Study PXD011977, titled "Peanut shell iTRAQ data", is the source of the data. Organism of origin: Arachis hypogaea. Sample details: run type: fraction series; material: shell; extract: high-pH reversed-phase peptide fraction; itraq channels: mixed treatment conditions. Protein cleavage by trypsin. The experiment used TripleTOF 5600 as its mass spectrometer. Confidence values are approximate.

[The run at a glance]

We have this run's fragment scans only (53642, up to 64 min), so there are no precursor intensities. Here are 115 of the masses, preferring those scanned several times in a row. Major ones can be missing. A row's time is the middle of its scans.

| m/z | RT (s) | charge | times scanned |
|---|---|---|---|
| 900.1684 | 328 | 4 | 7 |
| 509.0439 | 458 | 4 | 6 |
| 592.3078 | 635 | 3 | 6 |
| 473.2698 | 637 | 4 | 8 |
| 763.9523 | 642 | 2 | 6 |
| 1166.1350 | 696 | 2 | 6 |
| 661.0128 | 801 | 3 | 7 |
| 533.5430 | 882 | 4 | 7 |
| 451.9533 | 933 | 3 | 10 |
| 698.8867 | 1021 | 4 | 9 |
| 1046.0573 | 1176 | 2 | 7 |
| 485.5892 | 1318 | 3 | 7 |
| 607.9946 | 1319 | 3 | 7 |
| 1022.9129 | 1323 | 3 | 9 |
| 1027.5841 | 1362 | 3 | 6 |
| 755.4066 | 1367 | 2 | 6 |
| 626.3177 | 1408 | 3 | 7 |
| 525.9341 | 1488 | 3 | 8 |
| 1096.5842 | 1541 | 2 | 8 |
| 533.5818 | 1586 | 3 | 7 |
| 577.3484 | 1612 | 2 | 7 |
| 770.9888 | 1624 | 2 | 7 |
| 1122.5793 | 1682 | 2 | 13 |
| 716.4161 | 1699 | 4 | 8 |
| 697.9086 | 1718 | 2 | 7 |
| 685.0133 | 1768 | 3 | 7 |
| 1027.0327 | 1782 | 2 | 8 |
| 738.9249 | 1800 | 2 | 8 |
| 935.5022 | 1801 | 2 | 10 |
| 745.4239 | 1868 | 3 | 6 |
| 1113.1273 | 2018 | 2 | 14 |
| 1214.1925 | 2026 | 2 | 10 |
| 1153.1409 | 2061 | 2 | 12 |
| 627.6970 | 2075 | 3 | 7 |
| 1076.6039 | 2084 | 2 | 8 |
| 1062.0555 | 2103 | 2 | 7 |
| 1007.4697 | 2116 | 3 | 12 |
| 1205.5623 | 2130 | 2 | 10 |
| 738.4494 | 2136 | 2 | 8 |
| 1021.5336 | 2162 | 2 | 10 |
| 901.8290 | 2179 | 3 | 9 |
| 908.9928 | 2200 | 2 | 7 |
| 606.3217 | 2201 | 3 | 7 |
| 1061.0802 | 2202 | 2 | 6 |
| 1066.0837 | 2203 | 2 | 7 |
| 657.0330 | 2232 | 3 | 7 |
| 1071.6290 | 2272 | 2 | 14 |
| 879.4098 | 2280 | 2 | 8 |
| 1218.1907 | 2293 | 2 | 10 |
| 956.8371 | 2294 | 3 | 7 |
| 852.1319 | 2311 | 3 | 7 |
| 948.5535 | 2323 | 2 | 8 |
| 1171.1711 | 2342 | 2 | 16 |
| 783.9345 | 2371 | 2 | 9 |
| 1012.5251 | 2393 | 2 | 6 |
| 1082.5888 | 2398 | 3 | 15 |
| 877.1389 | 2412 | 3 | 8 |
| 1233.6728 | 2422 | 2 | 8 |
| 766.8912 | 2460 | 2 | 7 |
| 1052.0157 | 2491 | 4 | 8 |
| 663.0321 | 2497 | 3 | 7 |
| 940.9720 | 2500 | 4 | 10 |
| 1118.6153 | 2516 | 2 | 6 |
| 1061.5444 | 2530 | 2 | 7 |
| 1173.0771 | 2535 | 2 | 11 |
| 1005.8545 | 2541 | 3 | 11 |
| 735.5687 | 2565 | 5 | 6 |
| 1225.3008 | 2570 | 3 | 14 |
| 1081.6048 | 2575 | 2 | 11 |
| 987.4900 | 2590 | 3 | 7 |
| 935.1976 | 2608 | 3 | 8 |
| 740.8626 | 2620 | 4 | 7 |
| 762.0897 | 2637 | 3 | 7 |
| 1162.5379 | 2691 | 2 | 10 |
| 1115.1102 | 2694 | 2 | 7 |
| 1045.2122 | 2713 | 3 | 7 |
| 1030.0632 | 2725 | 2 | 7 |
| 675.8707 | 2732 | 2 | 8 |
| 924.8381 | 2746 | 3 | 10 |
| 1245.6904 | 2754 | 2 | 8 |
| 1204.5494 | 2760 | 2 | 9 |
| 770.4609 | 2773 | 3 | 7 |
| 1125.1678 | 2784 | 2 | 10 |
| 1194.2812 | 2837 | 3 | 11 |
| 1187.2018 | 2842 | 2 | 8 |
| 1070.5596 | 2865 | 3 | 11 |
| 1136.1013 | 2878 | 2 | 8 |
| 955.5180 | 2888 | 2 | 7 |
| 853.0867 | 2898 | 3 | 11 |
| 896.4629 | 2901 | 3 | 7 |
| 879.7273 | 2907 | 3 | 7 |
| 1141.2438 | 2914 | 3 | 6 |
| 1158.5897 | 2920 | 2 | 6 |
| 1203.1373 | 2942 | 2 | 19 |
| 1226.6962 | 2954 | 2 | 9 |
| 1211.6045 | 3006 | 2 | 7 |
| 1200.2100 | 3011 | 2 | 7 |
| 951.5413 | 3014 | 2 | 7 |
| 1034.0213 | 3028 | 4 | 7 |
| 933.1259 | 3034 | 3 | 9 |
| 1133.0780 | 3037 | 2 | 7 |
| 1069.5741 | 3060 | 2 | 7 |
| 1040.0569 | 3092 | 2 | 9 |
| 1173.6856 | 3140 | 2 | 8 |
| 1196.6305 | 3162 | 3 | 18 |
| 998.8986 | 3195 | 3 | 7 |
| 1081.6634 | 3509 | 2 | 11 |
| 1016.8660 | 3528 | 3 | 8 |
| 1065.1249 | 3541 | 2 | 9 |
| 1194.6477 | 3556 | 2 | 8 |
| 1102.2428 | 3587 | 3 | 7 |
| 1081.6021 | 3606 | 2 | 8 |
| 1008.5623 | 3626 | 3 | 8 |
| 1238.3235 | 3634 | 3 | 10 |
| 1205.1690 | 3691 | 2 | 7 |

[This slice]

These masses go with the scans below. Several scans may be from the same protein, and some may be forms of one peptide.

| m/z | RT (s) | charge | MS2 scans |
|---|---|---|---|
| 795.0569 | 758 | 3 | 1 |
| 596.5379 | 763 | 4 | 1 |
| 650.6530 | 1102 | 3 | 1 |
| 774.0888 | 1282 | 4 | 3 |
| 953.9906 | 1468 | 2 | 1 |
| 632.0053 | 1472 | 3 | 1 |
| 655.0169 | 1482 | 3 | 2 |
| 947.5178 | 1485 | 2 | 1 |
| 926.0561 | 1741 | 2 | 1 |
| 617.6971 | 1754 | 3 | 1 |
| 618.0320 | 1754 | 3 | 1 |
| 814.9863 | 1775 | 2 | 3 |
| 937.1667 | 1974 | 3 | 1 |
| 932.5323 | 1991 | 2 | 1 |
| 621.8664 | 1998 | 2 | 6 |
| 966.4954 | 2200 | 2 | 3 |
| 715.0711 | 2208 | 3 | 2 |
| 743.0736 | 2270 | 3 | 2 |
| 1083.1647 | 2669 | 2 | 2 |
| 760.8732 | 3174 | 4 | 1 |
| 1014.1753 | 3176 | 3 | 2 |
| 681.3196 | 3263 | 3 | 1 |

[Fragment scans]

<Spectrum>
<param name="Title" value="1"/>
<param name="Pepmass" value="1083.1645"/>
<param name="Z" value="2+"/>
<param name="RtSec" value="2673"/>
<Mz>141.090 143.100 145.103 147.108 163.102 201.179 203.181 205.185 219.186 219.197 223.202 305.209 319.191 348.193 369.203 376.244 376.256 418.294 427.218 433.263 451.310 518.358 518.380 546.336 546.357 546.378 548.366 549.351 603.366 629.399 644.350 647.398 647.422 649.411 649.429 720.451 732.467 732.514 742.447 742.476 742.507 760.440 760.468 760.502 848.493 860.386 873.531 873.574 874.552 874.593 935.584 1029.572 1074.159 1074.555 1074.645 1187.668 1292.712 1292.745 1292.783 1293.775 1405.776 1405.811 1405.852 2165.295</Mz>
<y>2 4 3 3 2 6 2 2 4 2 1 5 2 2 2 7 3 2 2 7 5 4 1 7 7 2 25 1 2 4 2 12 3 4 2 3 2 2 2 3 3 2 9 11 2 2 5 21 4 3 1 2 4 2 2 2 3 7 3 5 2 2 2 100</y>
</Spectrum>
Top hit: [+304.2054]-QLLTIMDK[+304.2054]YK[+304.2054] (prob. 0.30)
From: RNA helicase (Ahy_A09g045281, A0A445BM15), if the peptide is right
Identified fragments: [(433.26, "b1"), (451.31, "y1"), (518.36, "a2"), (546.36, "b2"), (742.48, "b4-18"), (760.50, "b4"), (873.57, "b5"), (1074.16, "precursor-18^2"), (1074.65, "precursor-17^2"), (1292.75, "y5"), (1405.85, "y6")]

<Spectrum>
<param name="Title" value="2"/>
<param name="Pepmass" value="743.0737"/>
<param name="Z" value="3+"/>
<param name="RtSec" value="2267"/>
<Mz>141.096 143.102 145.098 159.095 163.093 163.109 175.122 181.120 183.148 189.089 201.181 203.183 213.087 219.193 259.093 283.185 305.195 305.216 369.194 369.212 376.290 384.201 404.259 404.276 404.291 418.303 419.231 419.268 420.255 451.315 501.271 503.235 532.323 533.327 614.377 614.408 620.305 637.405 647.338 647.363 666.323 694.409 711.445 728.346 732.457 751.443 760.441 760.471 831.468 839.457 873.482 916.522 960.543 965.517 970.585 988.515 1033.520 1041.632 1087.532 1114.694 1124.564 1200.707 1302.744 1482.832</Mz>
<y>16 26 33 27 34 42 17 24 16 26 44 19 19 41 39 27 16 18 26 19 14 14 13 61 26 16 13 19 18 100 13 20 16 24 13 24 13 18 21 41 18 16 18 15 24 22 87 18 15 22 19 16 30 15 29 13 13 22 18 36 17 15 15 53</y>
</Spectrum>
Top hit: [+304.2054]-DLNLPLAVTDSM[+15.9949]WK[+304.2054] (prob. 0.99)
From: Alpha/beta hydrolase fold-3 domain-containing protein (Ahy_B09g100189, A0A444XW04)
Identified fragments: [(384.20, "y3-17^2"), (451.32, "y1"), (533.33, "b2"), (637.41, "y2"), (647.36, "b3"), (732.46, "a4"), (760.44, "b4"), (839.46, "y12-17^2"), (970.59, "b6"), (1041.63, "b7"), (1087.53, "y6")]

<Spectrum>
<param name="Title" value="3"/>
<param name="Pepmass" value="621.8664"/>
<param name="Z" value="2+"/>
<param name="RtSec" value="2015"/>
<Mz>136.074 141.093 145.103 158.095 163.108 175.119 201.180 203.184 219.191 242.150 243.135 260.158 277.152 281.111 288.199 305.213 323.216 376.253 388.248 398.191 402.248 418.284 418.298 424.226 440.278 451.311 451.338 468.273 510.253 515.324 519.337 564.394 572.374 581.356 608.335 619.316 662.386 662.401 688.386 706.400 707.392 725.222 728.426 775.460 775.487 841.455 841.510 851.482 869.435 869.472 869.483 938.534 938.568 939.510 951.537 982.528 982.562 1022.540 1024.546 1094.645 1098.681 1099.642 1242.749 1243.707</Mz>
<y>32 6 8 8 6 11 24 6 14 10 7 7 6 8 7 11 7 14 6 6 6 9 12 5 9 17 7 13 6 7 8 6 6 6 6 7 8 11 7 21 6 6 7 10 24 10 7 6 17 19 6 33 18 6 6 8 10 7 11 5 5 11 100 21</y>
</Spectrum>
Top hit: [+304.2054]-YIFLAVGR (prob. 0.99)
From: RNA helicase (Ahy_A04g021429, A0A445DKD8)
Identified fragments: [(136.07, "Imm-Y"), (158.10, "y1-17"), (175.12, "y1"), (305.21, "cleaved tag"), (388.25, "y7^2"), (402.25, "y4"), (440.28, "a1"), (468.27, "b1"), (515.32, "y5"), (581.36, "b2"), (662.40, "y6"), (728.43, "b3"), (775.49, "y7"), (841.51, "b4"), (1242.75, "precursor")]

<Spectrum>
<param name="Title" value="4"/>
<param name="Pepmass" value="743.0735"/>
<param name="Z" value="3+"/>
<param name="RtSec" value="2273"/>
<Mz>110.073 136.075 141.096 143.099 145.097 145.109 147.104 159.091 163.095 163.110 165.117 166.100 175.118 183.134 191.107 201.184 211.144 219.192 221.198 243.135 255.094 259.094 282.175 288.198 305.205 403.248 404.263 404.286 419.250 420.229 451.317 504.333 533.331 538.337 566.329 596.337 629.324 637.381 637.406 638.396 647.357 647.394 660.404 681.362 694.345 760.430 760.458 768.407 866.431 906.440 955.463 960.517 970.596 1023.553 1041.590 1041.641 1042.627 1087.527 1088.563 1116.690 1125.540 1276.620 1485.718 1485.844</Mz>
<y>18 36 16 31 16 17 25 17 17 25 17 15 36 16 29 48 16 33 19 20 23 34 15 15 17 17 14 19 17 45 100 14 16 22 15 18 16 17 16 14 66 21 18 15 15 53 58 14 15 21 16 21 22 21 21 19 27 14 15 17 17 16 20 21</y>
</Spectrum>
Same precursor as scan 2 and at about the same time. The peaks in common include scan 2's b2, b3, b4, b6, b7, y1, y2 and y6.
Top hit: [+304.2054]-DLNLPLAVTDSM[+15.9949]WK[+304.2054] (prob. 0.99)
From: Alpha/beta hydrolase fold-3 domain-containing protein (Ahy_B09g100189, A0A444XW04)
Identified fragments: [(159.09, "Imm-W"), (451.32, "y1"), (533.33, "b2"), (629.32, "y8^2"), (637.41, "y2"), (647.36, "b3"), (760.46, "b4"), (970.60, "b6"), (1023.55, "y6-64"), (1041.64, "b7"), (1087.53, "y6")]

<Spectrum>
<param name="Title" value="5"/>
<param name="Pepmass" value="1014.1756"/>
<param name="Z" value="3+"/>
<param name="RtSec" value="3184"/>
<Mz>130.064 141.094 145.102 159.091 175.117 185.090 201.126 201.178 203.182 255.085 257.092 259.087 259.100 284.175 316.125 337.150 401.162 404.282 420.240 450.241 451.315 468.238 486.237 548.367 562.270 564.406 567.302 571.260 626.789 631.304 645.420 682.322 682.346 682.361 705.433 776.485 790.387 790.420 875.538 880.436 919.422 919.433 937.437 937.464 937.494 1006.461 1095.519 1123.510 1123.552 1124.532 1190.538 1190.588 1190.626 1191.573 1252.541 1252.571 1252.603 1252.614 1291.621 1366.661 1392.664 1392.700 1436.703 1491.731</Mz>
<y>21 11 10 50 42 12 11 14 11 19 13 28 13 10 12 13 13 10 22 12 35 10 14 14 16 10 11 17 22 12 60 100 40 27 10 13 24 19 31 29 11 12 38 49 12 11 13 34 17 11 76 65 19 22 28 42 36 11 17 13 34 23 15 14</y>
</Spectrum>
Top hit: [+304.2054]-DFDPTGWELALVTTPSTDISSVNDR (prob. 0.99)
From: ENTH domain-containing protein (Ahy_B03g061920, A0A444ZSD6)
Identified fragments: [(159.09, "Imm-W"), (175.12, "y1"), (420.24, "b1"), (486.24, "y4-17"), (567.30, "b2"), (682.35, "b3"), (790.42, "y7"), (880.44, "b5"), (919.43, "b6-18"), (937.46, "b6"), (1006.46, "y9"), (1123.55, "b7"), (1190.59, "y11"), (1252.57, "b8"), (1291.62, "y12"), (1392.66, "y13"), (1436.70, "b10"), (1491.73, "y14")]

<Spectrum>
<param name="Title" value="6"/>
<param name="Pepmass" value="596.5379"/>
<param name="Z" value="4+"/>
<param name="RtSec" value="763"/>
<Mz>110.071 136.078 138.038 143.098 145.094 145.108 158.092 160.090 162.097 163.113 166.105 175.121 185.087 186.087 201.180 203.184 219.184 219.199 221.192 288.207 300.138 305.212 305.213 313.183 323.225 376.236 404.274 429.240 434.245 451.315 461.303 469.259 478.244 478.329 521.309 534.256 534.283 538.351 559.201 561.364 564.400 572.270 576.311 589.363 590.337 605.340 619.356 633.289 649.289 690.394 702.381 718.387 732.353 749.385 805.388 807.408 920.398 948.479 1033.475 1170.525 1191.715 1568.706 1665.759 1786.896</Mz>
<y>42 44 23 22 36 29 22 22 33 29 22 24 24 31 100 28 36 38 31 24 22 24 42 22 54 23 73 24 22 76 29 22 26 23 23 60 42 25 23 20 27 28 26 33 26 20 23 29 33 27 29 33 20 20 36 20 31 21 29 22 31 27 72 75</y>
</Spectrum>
Top hit: [+304.2054]-VGQEPPDSVHLDGVDSGGTGR (prob. 0.99)
From: AIG1-type G domain-containing protein (Ahy_A02g007260, A0A445EC73)
Identified fragments: [(110.07, "Imm-H"), (158.09, "y1-17"), (175.12, "y1"), (305.21, "cleaved tag"), (404.27, "b1"), (461.30, "b2"), (534.26, "y6"), (561.36, "a3"), (589.36, "b3"), (633.29, "int. PPDSVH"), (649.29, "y7"), (718.39, "b4"), (805.39, "y9"), (920.40, "y10"), (1033.48, "y11"), (1170.53, "y12"), (1568.71, "y16"), (1665.76, "y17")]

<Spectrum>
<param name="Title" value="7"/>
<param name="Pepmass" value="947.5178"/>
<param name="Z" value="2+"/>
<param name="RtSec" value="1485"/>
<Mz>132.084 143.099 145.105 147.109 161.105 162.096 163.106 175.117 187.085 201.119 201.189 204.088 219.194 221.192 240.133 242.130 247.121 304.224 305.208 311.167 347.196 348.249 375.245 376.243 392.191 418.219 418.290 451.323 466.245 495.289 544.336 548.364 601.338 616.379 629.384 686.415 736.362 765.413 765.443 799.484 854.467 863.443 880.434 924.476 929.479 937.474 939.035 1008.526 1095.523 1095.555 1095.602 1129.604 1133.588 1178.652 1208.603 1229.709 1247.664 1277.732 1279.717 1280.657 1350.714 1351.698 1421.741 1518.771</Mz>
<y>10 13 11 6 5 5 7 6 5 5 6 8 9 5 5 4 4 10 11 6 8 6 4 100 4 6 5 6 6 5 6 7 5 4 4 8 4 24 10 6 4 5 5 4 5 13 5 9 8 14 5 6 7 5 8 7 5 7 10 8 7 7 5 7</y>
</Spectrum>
Top hit: [+304.2054]-APAAAISAGDVVTGYAR (prob. 0.99)
From: Putative L-cysteine desulfhydrase (Ahy_B09g096234, A0A444XJB6)
Identified fragments: [(175.12, "y1"), (240.13, "int. PAA"), (305.21, "cleaved tag"), (311.17, "int. PAAA"), (348.25, "a1"), (376.24, "b1"), (392.19, "y3-17"), (466.25, "y4"), (544.34, "b3"), (686.42, "b5"), (765.41, "y7"), (799.48, "b6"), (880.43, "y8"), (937.47, "y9"), (1008.53, "y10"), (1095.56, "y11"), (1129.60, "b10"), (1208.60, "y12"), (1350.71, "y14"), (1421.74, "y15"), (1518.77, "y16")]

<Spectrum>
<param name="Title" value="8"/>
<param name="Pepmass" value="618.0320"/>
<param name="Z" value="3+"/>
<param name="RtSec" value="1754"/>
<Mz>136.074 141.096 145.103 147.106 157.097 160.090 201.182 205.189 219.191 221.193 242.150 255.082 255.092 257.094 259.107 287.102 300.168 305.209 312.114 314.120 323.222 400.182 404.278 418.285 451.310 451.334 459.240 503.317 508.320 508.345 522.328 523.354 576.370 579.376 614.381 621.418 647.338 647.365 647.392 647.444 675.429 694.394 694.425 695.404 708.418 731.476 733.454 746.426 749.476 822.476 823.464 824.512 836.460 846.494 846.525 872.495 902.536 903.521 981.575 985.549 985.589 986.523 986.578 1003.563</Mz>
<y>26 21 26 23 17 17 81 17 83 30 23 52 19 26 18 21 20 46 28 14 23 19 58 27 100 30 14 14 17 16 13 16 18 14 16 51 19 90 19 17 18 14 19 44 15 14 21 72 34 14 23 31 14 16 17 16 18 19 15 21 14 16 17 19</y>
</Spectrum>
Top hit: [+304.2054]-VQDVVGTVQGIK[+304.2054] as its M+1 isotope (prob. 0.98)
From: AIG1-type G domain-containing protein (Ahy_A02g007260, A0A445EC73)
Identified fragments: [(305.21, "cleaved tag"), (404.28, "b1"), (451.31, "y1"), (621.42, "y3"), (647.37, "b3"), (746.43, "b4"), (749.48, "y4"), (985.55, "b7-18"), (986.52, "b7-17"), (1003.56, "b7")]

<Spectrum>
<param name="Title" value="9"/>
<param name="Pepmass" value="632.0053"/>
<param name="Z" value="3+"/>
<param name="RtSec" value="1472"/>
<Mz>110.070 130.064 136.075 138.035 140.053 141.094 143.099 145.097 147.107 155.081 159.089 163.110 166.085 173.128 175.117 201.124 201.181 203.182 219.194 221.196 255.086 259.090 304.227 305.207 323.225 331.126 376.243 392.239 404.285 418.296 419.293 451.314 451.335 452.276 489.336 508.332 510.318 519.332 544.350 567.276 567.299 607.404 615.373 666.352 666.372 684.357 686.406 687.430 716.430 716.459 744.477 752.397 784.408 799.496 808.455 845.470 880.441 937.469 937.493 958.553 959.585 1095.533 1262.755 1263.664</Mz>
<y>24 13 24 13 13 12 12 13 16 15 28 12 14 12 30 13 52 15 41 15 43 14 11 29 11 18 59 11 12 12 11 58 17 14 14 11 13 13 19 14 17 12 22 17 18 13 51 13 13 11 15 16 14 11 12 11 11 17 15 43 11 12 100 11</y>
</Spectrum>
The same neutral mass as scan 7, in a different charge state and at about the same time. Shared peaks include scan 7's b1, b5, b6, y1, y8, y9 and y11.
Top hit: [+304.2054]-APAAAISAGDVVTGYAR (prob. 0.99)
From: Putative L-cysteine desulfhydrase (Ahy_B09g096234, A0A444XJB6)
Identified fragments: [(136.08, "Imm-Y"), (175.12, "y1"), (376.24, "b1"), (567.30, "y5"), (615.37, "b4"), (666.35, "y6"), (686.41, "b5"), (799.50, "b6"), (880.44, "y8"), (937.47, "y9"), (1095.53, "y11")]

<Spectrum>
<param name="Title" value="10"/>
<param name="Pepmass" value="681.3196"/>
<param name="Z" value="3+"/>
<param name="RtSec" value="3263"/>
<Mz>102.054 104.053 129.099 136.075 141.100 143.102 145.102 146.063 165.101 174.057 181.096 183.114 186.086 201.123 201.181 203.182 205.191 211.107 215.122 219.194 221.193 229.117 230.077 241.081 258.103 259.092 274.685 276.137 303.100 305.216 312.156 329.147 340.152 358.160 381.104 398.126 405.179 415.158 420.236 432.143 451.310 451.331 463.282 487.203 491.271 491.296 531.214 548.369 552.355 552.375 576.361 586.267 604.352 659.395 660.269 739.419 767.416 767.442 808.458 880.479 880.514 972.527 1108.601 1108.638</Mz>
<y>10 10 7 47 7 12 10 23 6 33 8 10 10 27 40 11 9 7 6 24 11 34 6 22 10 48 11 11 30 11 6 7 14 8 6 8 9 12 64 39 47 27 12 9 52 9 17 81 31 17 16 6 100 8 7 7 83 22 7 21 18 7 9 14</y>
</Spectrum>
Top hit: [+42.0106]-MEEVEVFQEAMEPK[+304.2054] (prob. 0.99)
From: AIG1-type G domain-containing protein (Ahy_A02g007260, A0A445EC73)
Identified fragments: [(102.05, "Imm-E"), (104.05, "Imm-M"), (146.06, "a1"), (174.06, "b1"), (274.69, "y2^2"), (303.10, "b2"), (329.15, "int. QEA"), (340.15, "int. EEV-18"), (358.16, "int. EEV"), (405.18, "int. FQE"), (432.14, "b3"), (451.31, "y1"), (487.20, "int. EEVE"), (531.21, "b4"), (548.37, "y2"), (659.40, "y3-18"), (808.46, "y4")]

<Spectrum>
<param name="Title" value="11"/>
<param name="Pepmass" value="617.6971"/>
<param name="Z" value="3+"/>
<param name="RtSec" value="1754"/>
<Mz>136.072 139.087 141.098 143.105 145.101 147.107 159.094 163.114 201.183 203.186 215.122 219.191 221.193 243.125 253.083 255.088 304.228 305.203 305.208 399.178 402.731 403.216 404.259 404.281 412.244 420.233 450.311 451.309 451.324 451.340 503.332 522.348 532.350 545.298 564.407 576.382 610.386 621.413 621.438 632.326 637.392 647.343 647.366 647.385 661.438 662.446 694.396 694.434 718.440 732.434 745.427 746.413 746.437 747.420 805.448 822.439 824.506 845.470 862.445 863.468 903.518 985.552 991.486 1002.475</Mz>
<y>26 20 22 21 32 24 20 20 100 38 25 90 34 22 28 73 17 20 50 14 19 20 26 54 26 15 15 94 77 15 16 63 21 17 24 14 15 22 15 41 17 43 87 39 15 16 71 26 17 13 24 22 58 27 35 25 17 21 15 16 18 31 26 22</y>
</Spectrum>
Top hit: [+304.2054]-VQDVVGTVQGIK[+304.2054] (prob. 0.99)
From: AIG1-type G domain-containing protein (Ahy_A02g007260, A0A445EC73)
Identified fragments: [(404.28, "b1"), (451.32, "y1"), (532.35, "b2"), (564.41, "y2"), (621.41, "y3"), (647.37, "b3"), (718.44, "a4"), (746.44, "b4"), (985.55, "b7-18")]

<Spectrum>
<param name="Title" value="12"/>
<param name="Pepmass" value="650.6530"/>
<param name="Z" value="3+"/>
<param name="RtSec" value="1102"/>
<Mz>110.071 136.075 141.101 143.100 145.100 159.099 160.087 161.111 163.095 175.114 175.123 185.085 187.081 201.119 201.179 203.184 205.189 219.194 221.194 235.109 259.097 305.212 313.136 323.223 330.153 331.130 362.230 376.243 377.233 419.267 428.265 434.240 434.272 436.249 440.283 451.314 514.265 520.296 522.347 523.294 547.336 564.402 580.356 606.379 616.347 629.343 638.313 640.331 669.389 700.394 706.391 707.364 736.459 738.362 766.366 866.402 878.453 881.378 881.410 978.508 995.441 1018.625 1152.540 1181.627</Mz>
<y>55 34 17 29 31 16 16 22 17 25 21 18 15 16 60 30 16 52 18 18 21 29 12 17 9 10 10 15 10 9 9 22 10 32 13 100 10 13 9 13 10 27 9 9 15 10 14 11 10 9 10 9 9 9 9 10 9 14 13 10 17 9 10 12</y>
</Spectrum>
Top hit: [+304.2054]-MSN[+0.9840]QDFDAGDLK[+304.2054] (prob. 0.98)
From: AIG1-type G domain-containing protein (Ahy_A02g007260, A0A445EC73)
Identified fragments: [(305.21, "cleaved tag"), (436.25, "b1"), (451.31, "y1"), (523.29, "b2"), (564.40, "y2"), (638.31, "b3"), (736.46, "y4"), (766.37, "b4"), (881.41, "b5")]

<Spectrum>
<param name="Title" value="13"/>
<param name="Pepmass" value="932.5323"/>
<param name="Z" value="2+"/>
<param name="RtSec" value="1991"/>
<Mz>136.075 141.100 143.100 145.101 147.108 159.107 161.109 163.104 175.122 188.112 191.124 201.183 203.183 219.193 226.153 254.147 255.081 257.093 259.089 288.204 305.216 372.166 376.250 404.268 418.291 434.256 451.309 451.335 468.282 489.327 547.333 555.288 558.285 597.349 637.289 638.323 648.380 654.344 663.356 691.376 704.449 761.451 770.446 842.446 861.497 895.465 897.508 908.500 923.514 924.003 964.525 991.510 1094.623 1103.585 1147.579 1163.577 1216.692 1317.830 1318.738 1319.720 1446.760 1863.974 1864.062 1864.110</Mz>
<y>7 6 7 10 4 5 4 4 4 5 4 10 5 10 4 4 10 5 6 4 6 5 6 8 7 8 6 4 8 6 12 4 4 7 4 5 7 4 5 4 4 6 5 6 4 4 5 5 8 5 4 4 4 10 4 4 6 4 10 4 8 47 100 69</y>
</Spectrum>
Top hit: [+304.2054]-LTEIGFEPSAAVVAR (prob. 0.85)
From: K Homology domain-containing protein (Ahy_B09g094588, A0A444XBM7)
Identified fragments: [(418.29, "b1"), (648.38, "b3"), (770.45, "y8"), (923.51, "precursor-18^2"), (924.00, "precursor-17^2"), (1094.62, "b7"), (1103.59, "y11"), (1216.69, "y12"), (1446.76, "y14")]

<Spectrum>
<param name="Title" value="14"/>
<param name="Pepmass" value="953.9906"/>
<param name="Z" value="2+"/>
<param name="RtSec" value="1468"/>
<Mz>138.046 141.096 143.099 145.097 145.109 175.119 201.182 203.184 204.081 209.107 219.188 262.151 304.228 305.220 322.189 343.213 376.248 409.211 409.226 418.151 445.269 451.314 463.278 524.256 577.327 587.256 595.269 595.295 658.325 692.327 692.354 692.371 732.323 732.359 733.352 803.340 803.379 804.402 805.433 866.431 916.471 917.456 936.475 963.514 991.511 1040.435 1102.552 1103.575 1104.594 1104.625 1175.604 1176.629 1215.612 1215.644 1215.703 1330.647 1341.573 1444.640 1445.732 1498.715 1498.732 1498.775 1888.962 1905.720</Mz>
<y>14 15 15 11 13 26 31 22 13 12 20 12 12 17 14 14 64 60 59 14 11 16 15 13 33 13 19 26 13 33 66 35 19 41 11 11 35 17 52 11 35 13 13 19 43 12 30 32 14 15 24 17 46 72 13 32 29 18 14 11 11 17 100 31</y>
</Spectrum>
Top hit: [+304.2054]-ASNDLWLAHADFSR (prob. 0.99)
From: Alpha/beta hydrolase fold-3 domain-containing protein (Ahy_B09g100189, A0A444XW04)
Identified fragments: [(175.12, "y1"), (262.15, "y2"), (322.19, "int. LAH"), (376.25, "b1"), (409.23, "y3"), (445.27, "b2-18"), (463.28, "b2"), (524.26, "y4"), (577.33, "b3"), (692.35, "b4"), (692.37, "b10^2"), (803.38, "y7"), (805.43, "b5"), (916.47, "y8"), (963.51, "a6"), (991.51, "b6"), (1102.55, "y9"), (1104.59, "b7"), (1215.61, "y10"), (1330.65, "y11"), (1498.78, "b11")]

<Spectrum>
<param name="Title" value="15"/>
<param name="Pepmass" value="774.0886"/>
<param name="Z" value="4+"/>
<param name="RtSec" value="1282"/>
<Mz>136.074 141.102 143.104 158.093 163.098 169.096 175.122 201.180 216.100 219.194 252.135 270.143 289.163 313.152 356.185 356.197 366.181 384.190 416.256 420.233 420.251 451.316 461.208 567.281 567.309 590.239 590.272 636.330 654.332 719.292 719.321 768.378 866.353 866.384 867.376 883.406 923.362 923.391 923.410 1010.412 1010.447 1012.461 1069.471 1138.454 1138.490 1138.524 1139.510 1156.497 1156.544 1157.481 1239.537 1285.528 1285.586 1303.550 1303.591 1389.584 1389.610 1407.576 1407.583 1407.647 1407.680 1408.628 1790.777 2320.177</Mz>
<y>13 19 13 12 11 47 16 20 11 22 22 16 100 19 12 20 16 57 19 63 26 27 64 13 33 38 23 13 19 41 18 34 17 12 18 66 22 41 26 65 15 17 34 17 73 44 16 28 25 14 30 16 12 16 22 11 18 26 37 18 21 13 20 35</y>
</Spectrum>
Top hit: [+304.2054]-DFSNDEGSFPASGAPATQSGFEEGDGGR (prob. 0.99)
From: Hyaluronan/mRNA-binding protein domain-containing protein (Ahy_B04g073447, A0A444ZQE9)
Identified fragments: [(141.10, "int. PA-28"), (158.09, "y1-17"), (169.10, "int. PA"), (175.12, "y1"), (252.14, "int. PAT-18"), (270.14, "int. PAT"), (289.16, "y3"), (313.15, "int. PASG"), (420.23, "b1"), (461.21, "y5"), (567.31, "b2"), (636.33, "b3-18"), (654.33, "b3"), (719.29, "y7"), (768.38, "b4"), (866.35, "y8"), (866.38, "b5-17"), (883.41, "b5"), (923.39, "y9"), (1010.41, "y10"), (1012.46, "b6"), (1069.47, "b7"), (1138.49, "y11"), (1156.50, "b8"), (1239.54, "y12"), (1285.59, "b9-18"), (1303.59, "b9"), (1389.61, "y14-18"), (1790.78, "y19")]

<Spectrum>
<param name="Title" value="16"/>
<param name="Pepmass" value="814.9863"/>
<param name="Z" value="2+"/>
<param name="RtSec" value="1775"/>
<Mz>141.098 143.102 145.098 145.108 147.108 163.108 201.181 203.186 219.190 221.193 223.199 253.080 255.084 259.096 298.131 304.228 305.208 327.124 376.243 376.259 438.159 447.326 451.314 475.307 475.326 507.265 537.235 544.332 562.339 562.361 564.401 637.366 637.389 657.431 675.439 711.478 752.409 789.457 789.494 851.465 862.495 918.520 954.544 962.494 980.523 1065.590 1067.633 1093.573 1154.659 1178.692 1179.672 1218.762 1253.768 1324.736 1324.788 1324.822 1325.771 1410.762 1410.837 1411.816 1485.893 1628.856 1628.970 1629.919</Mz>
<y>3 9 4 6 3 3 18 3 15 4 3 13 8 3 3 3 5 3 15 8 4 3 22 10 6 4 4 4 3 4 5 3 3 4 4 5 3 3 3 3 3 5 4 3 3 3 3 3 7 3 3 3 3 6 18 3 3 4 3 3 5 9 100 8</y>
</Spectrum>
Top hit: [+304.2054]-AVSINEFLK[+304.2054] (prob. 0.99)
From: Hyaluronan/mRNA-binding protein domain-containing protein (Ahy_B04g073447, A0A444ZQE9)
Identified fragments: [(376.24, "b1"), (447.33, "a2"), (451.31, "y1"), (475.33, "b2"), (544.33, "b3-18"), (562.36, "b3"), (564.40, "y2"), (657.43, "b4-18"), (675.44, "b4"), (711.48, "y3"), (918.52, "b6"), (954.54, "y5"), (1065.59, "b7"), (1067.63, "y6"), (1154.66, "y7"), (1178.69, "b8")]

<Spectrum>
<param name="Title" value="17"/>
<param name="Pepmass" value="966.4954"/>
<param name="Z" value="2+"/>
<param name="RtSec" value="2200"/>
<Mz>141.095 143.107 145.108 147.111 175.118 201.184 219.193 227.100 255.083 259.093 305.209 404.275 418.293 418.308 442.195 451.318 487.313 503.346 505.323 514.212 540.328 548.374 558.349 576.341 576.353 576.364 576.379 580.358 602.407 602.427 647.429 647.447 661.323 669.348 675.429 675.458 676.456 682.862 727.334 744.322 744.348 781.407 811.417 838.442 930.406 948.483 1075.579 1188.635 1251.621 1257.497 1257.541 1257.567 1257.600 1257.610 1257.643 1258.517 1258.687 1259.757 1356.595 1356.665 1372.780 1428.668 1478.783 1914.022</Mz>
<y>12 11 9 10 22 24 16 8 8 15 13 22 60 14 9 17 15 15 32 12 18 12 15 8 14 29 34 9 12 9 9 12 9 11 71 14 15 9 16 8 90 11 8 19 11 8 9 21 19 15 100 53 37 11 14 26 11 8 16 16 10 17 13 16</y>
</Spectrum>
Top hit: [+304.2054]-LSAVPETADMFYQR (prob. 0.99)
From: Tetraspanin-3 (Ahy_B08g094125, A0A444Y864)
Identified fragments: [(175.12, "y1"), (305.21, "cleaved tag"), (418.29, "b1"), (487.31, "b2-18"), (505.32, "b2"), (514.21, "int. PETAD"), (548.37, "a3"), (558.35, "b3-18"), (576.36, "b3"), (675.43, "b4"), (744.35, "y5"), (930.41, "y7"), (1188.64, "b9"), (1257.54, "y10")]

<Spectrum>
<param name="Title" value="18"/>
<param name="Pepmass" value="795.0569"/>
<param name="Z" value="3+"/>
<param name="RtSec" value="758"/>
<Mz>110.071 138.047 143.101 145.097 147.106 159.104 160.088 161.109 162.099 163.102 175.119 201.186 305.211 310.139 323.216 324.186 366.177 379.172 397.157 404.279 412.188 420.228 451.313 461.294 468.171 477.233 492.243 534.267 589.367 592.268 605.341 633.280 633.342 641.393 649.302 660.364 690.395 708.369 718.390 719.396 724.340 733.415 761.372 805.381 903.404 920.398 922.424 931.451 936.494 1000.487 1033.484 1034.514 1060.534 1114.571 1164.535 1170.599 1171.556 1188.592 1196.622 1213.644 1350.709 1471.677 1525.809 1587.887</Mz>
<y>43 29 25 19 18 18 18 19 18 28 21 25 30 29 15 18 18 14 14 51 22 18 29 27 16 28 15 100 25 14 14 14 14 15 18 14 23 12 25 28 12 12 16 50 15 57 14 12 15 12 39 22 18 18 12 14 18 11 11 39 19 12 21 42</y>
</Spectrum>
The same neutral mass as scan 6, at another charge and at about the same time. Shared peaks include scan 6's b3, b4, y1, y6, y7, y9, y10 and y11.
Top hit: [+304.2054]-VGQEPPDSVHLDGVDSGGTGR (prob. 0.99)
From: AIG1-type G domain-containing protein (Ahy_A02g007260, A0A445EC73)
Identified fragments: [(110.07, "Imm-H"), (175.12, "y1"), (305.21, "cleaved tag"), (310.14, "int. PPD"), (366.18, "y8-17^2"), (404.28, "b1"), (461.29, "b2"), (534.27, "y6"), (589.37, "b3"), (649.30, "y7"), (718.39, "b4"), (805.38, "y9"), (920.40, "y10"), (1033.48, "y11"), (1114.57, "b8"), (1196.62, "b9-17"), (1213.64, "b9"), (1350.71, "b10"), (1471.68, "y15")]

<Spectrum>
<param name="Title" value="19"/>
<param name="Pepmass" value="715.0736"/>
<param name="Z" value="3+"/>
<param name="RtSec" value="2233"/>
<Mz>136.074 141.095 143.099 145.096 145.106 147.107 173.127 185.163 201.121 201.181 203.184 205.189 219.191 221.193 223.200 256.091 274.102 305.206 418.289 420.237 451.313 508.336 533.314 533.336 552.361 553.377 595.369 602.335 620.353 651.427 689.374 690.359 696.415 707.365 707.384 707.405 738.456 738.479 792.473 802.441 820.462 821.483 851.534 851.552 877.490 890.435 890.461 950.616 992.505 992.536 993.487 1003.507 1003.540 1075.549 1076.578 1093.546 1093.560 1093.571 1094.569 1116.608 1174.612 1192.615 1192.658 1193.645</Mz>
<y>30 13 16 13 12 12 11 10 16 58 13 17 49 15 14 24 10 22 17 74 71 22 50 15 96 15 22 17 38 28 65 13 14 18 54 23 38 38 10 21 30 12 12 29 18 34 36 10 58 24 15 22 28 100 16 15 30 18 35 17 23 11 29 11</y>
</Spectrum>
Top hit: [+304.2054]-LDNQDLILGYVSGK[+304.2054] (prob. 0.99)
From: Translation initiation factor IF-1, chloroplastic (Ahy_A06g030679, A0A445CX08)
Identified fragments: [(136.07, "Imm-Y"), (418.29, "b1"), (451.31, "y1"), (508.34, "y2"), (533.31, "b2"), (595.37, "y3"), (890.46, "b5"), (1003.54, "b6"), (1116.61, "b7")]
Looks chimeric with: [+304.2054]-DLSSIGDTVVISVTK[+304.2054], charge 3, m/z 714.74; its peaks: y2 552.36, b3 620.35, y3 651.43, b4 707.38, y4 738.46, b5 820.46, b6 877.49, y6 950.62, b7 992.51, b8 1093.56

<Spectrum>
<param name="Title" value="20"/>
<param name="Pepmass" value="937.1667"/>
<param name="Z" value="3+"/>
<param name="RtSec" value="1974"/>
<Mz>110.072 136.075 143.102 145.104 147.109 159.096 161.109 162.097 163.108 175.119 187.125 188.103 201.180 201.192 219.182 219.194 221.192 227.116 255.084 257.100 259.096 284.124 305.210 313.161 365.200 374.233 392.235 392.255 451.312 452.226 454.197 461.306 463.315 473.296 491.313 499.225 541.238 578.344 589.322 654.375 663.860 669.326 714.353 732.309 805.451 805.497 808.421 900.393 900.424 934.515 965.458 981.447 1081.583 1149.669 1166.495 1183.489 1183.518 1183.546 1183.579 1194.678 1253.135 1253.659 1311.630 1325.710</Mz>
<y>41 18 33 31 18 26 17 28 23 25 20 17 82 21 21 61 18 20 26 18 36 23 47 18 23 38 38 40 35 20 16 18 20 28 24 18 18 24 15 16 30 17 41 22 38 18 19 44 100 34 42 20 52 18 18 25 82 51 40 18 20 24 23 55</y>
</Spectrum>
Top hit: [+304.2054]-SVSINEFLK[+304.2054]PADGEVYYGGR (prob. 0.99)
From: a variant or close relative of Hyaluronan/mRNA-binding protein domain-containing protein (Ahy_B04g073447, A0A444ZQE9)
Identified fragments: [(136.08, "Imm-Y"), (175.12, "y1"), (284.12, "int. PAD"), (452.23, "y4"), (463.32, "a2"), (473.30, "b2-18"), (491.31, "b2"), (499.23, "y9-18^2"), (578.34, "b3"), (714.35, "y6"), (808.42, "y12^2"), (900.42, "y8"), (934.52, "b6"), (1081.58, "b7"), (1166.50, "y11-17"), (1183.55, "y11"), (1194.68, "b8")]

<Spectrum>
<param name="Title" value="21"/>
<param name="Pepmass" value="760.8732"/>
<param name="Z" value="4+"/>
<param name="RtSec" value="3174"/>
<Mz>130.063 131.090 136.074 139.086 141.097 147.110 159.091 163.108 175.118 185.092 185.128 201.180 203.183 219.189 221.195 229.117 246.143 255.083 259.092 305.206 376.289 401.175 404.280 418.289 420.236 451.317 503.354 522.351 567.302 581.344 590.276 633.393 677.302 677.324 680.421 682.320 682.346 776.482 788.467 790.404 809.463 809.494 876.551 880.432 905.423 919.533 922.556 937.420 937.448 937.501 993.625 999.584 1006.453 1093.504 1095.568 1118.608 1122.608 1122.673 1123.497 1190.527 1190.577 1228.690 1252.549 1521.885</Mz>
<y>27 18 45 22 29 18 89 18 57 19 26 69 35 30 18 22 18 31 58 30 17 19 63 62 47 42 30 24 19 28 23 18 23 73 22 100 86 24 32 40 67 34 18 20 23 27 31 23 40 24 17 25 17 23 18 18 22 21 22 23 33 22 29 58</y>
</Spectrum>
The same neutral mass as scan 5, at another charge and at about the same time. Shared peaks include that scan's b2, b5, b6, b8, y1, y7, y9 and y11.
Top hit: [+304.2054]-DFDPTGWELALVTTPSTDISSVNDR (prob. 0.90)
From: ENTH domain-containing protein (Ahy_B03g061920, A0A444ZSD6)
Identified fragments: [(159.09, "Imm-W"), (175.12, "y1"), (420.24, "b1"), (567.30, "b2"), (590.28, "y5"), (677.32, "y6"), (682.32, "b3"), (790.40, "y7"), (880.43, "b5"), (905.42, "y8"), (937.45, "b6"), (1006.45, "y9"), (1093.50, "y10"), (1190.58, "y11"), (1252.55, "b8")]

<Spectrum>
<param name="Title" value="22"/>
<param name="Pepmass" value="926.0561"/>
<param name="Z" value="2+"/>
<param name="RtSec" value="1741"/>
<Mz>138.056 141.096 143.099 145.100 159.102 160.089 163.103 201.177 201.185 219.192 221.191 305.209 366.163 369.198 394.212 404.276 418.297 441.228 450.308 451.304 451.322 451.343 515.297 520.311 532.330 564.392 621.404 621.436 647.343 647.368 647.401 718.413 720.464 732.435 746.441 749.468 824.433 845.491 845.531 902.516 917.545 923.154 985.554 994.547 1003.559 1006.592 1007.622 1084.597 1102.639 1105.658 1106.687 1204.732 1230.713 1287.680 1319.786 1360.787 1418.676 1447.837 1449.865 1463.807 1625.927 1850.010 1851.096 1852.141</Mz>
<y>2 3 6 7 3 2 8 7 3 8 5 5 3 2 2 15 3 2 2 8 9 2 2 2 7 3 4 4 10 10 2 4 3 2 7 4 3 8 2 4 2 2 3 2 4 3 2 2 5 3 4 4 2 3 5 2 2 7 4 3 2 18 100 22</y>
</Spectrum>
Same neutral mass as scan 11, in a different charge state and at about the same time. Recurring here: that scan's b1, b3, b4 and y1.
Top hit: [+304.2054]-VQDVVGTVQGIK[+304.2054] (prob. 0.99)
From: AIG1-type G domain-containing protein (Ahy_A02g007260, A0A445EC73)
Identified fragments: [(305.21, "cleaved tag"), (404.28, "b1"), (451.32, "y1"), (532.33, "b2"), (564.39, "y2"), (621.44, "y3"), (647.37, "b3"), (746.44, "b4"), (749.47, "y4"), (845.49, "b5"), (902.52, "b6"), (917.55, "precursor-17^2"), (985.55, "b7-18"), (1003.56, "b7"), (1102.64, "b8"), (1230.71, "b9"), (1319.79, "y10"), (1447.84, "y11")]

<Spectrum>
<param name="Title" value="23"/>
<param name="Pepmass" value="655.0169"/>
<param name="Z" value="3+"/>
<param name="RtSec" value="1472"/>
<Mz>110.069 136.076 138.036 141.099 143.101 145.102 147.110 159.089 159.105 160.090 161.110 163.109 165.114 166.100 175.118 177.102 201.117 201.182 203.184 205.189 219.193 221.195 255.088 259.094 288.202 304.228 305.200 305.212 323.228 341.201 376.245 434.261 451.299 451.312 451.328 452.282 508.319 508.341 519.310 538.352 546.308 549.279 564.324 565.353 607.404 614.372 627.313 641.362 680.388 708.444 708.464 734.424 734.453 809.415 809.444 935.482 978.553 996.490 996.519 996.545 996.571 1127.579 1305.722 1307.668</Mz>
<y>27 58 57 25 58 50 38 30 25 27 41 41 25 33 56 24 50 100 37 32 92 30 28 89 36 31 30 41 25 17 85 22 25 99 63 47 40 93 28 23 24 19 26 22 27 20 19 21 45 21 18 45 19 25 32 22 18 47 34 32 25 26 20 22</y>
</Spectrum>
Top hit: [+304.2054]-ATSLGFDMQTVGK[+304.2054] (prob. 0.99)
From: AIG1-type G domain-containing protein (Ahy_A02g007260, A0A445EC73)
Identified fragments: [(305.21, "cleaved tag"), (376.25, "b1"), (451.31, "y1"), (508.34, "y2"), (546.31, "b3-18"), (564.32, "b3"), (607.40, "y3"), (708.46, "y4"), (734.42, "b5"), (996.52, "b7"), (1127.58, "b8")]

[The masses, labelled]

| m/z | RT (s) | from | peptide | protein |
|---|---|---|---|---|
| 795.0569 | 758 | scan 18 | [+304.2054]-VGQEPPDSVHLDGVDSGGTGR | AIG1-type G domain-containing protein (A0A445EC73) |
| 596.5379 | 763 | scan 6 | [+304.2054]-VGQEPPDSVHLDGVDSGGTGR | AIG1-type G domain-containing protein (A0A445EC73) |
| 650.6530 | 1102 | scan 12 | [+304.2054]-MSN[+0.9840]QDFDAGDLK[+304.2054] | AIG1-type G domain-containing protein (A0A445EC73) |
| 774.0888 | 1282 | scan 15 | [+304.2054]-DFSNDEGSFPASGAPATQSGFEEGDGGR | Hyaluronan/mRNA-binding protein domain-containing protein (A0A444ZQE9) |
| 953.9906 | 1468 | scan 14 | [+304.2054]-ASNDLWLAHADFSR | Alpha/beta hydrolase fold-3 domain-containing protein (A0A444XW04) |
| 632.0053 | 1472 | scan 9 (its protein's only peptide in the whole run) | [+304.2054]-APAAAISAGDVVTGYAR | Putative L-cysteine desulfhydrase (A0A444XJB6) (rests on one peptide) |
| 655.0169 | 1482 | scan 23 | [+304.2054]-ATSLGFDMQTVGK[+304.2054] | AIG1-type G domain-containing protein (A0A445EC73) |
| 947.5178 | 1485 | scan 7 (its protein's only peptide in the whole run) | [+304.2054]-APAAAISAGDVVTGYAR | Putative L-cysteine desulfhydrase (A0A444XJB6) (rests on one peptide) |
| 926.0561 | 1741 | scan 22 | [+304.2054]-VQDVVGTVQGIK[+304.2054] | AIG1-type G domain-containing protein (A0A445EC73) |
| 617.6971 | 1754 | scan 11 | [+304.2054]-VQDVVGTVQGIK[+304.2054] | AIG1-type G domain-containing protein (A0A445EC73) |
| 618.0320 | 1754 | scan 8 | [+304.2054]-VQDVVGTVQGIK[+304.2054] as its M+1 isotope | AIG1-type G domain-containing protein (A0A445EC73) |
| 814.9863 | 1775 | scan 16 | [+304.2054]-AVSINEFLK[+304.2054] | Hyaluronan/mRNA-binding protein domain-containing protein (A0A444ZQE9) |
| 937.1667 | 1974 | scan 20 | [+304.2054]-SVSINEFLK[+304.2054]PADGEVYYGGR | a variant or close relative of Hyaluronan/mRNA-binding protein domain-containing protein (A0A444ZQE9) |
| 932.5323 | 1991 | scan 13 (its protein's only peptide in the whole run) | [+304.2054]-LTEIGFEPSAAVVAR | K Homology domain-containing protein (A0A444XBM7) (rests on one peptide) |
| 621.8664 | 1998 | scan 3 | [+304.2054]-YIFLAVGR | RNA helicase (A0A445DKD8) |
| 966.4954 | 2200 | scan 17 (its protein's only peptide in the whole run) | [+304.2054]-LSAVPETADMFYQR | Tetraspanin-3 (A0A444Y864) (rests on one peptide) |
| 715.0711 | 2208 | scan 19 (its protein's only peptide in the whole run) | [+304.2054]-LDNQDLILGYVSGK[+304.2054] | Translation initiation factor IF-1, chloroplastic (A0A445CX08) (rests on one peptide) |
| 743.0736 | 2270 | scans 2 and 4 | [+304.2054]-DLNLPLAVTDSM[+15.9949]WK[+304.2054] | Alpha/beta hydrolase fold-3 domain-containing protein (A0A444XW04) |
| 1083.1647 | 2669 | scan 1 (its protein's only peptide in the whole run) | [+304.2054]-QLLTIMDK[+304.2054]YK[+304.2054] (only a guess) | RNA helicase (A0A445BM15), if the peptide is right (rests on one peptide) |
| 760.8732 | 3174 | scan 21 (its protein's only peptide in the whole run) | [+304.2054]-DFDPTGWELALVTTPSTDISSVNDR | ENTH domain-containing protein (A0A444ZSD6) (rests on one peptide) |
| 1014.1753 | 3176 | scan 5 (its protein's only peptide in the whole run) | [+304.2054]-DFDPTGWELALVTTPSTDISSVNDR | ENTH domain-containing protein (A0A444ZSD6) (rests on one peptide) |
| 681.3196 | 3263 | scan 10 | [+42.0106]-MEEVEVFQEAMEPK[+304.2054] | AIG1-type G domain-containing protein (A0A445EC73) |

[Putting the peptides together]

- Scans 2, 4 and 14: 2 peptides of Alpha/beta hydrolase fold-3 domain-containing protein (Ahy_B09g100189, A0A444XW04). These scans cover residues 182-195 and 252-265 of its 359 residues.
- Scans 6, 8, 10, 11, 12, 18, 22 and 23: 5 peptides of AIG1-type G domain-containing protein (Ahy_A02g007260, A0A445EC73). These scans cover residues 1-14, 89-109, 206-217, 598-609 and 1014-1026 of its 1204 residues.
- Scans 15, 16 and 20: 3 peptides of Hyaluronan/mRNA-binding protein domain-containing protein (Ahy_B04g073447, A0A444ZQE9) or of its close relatives.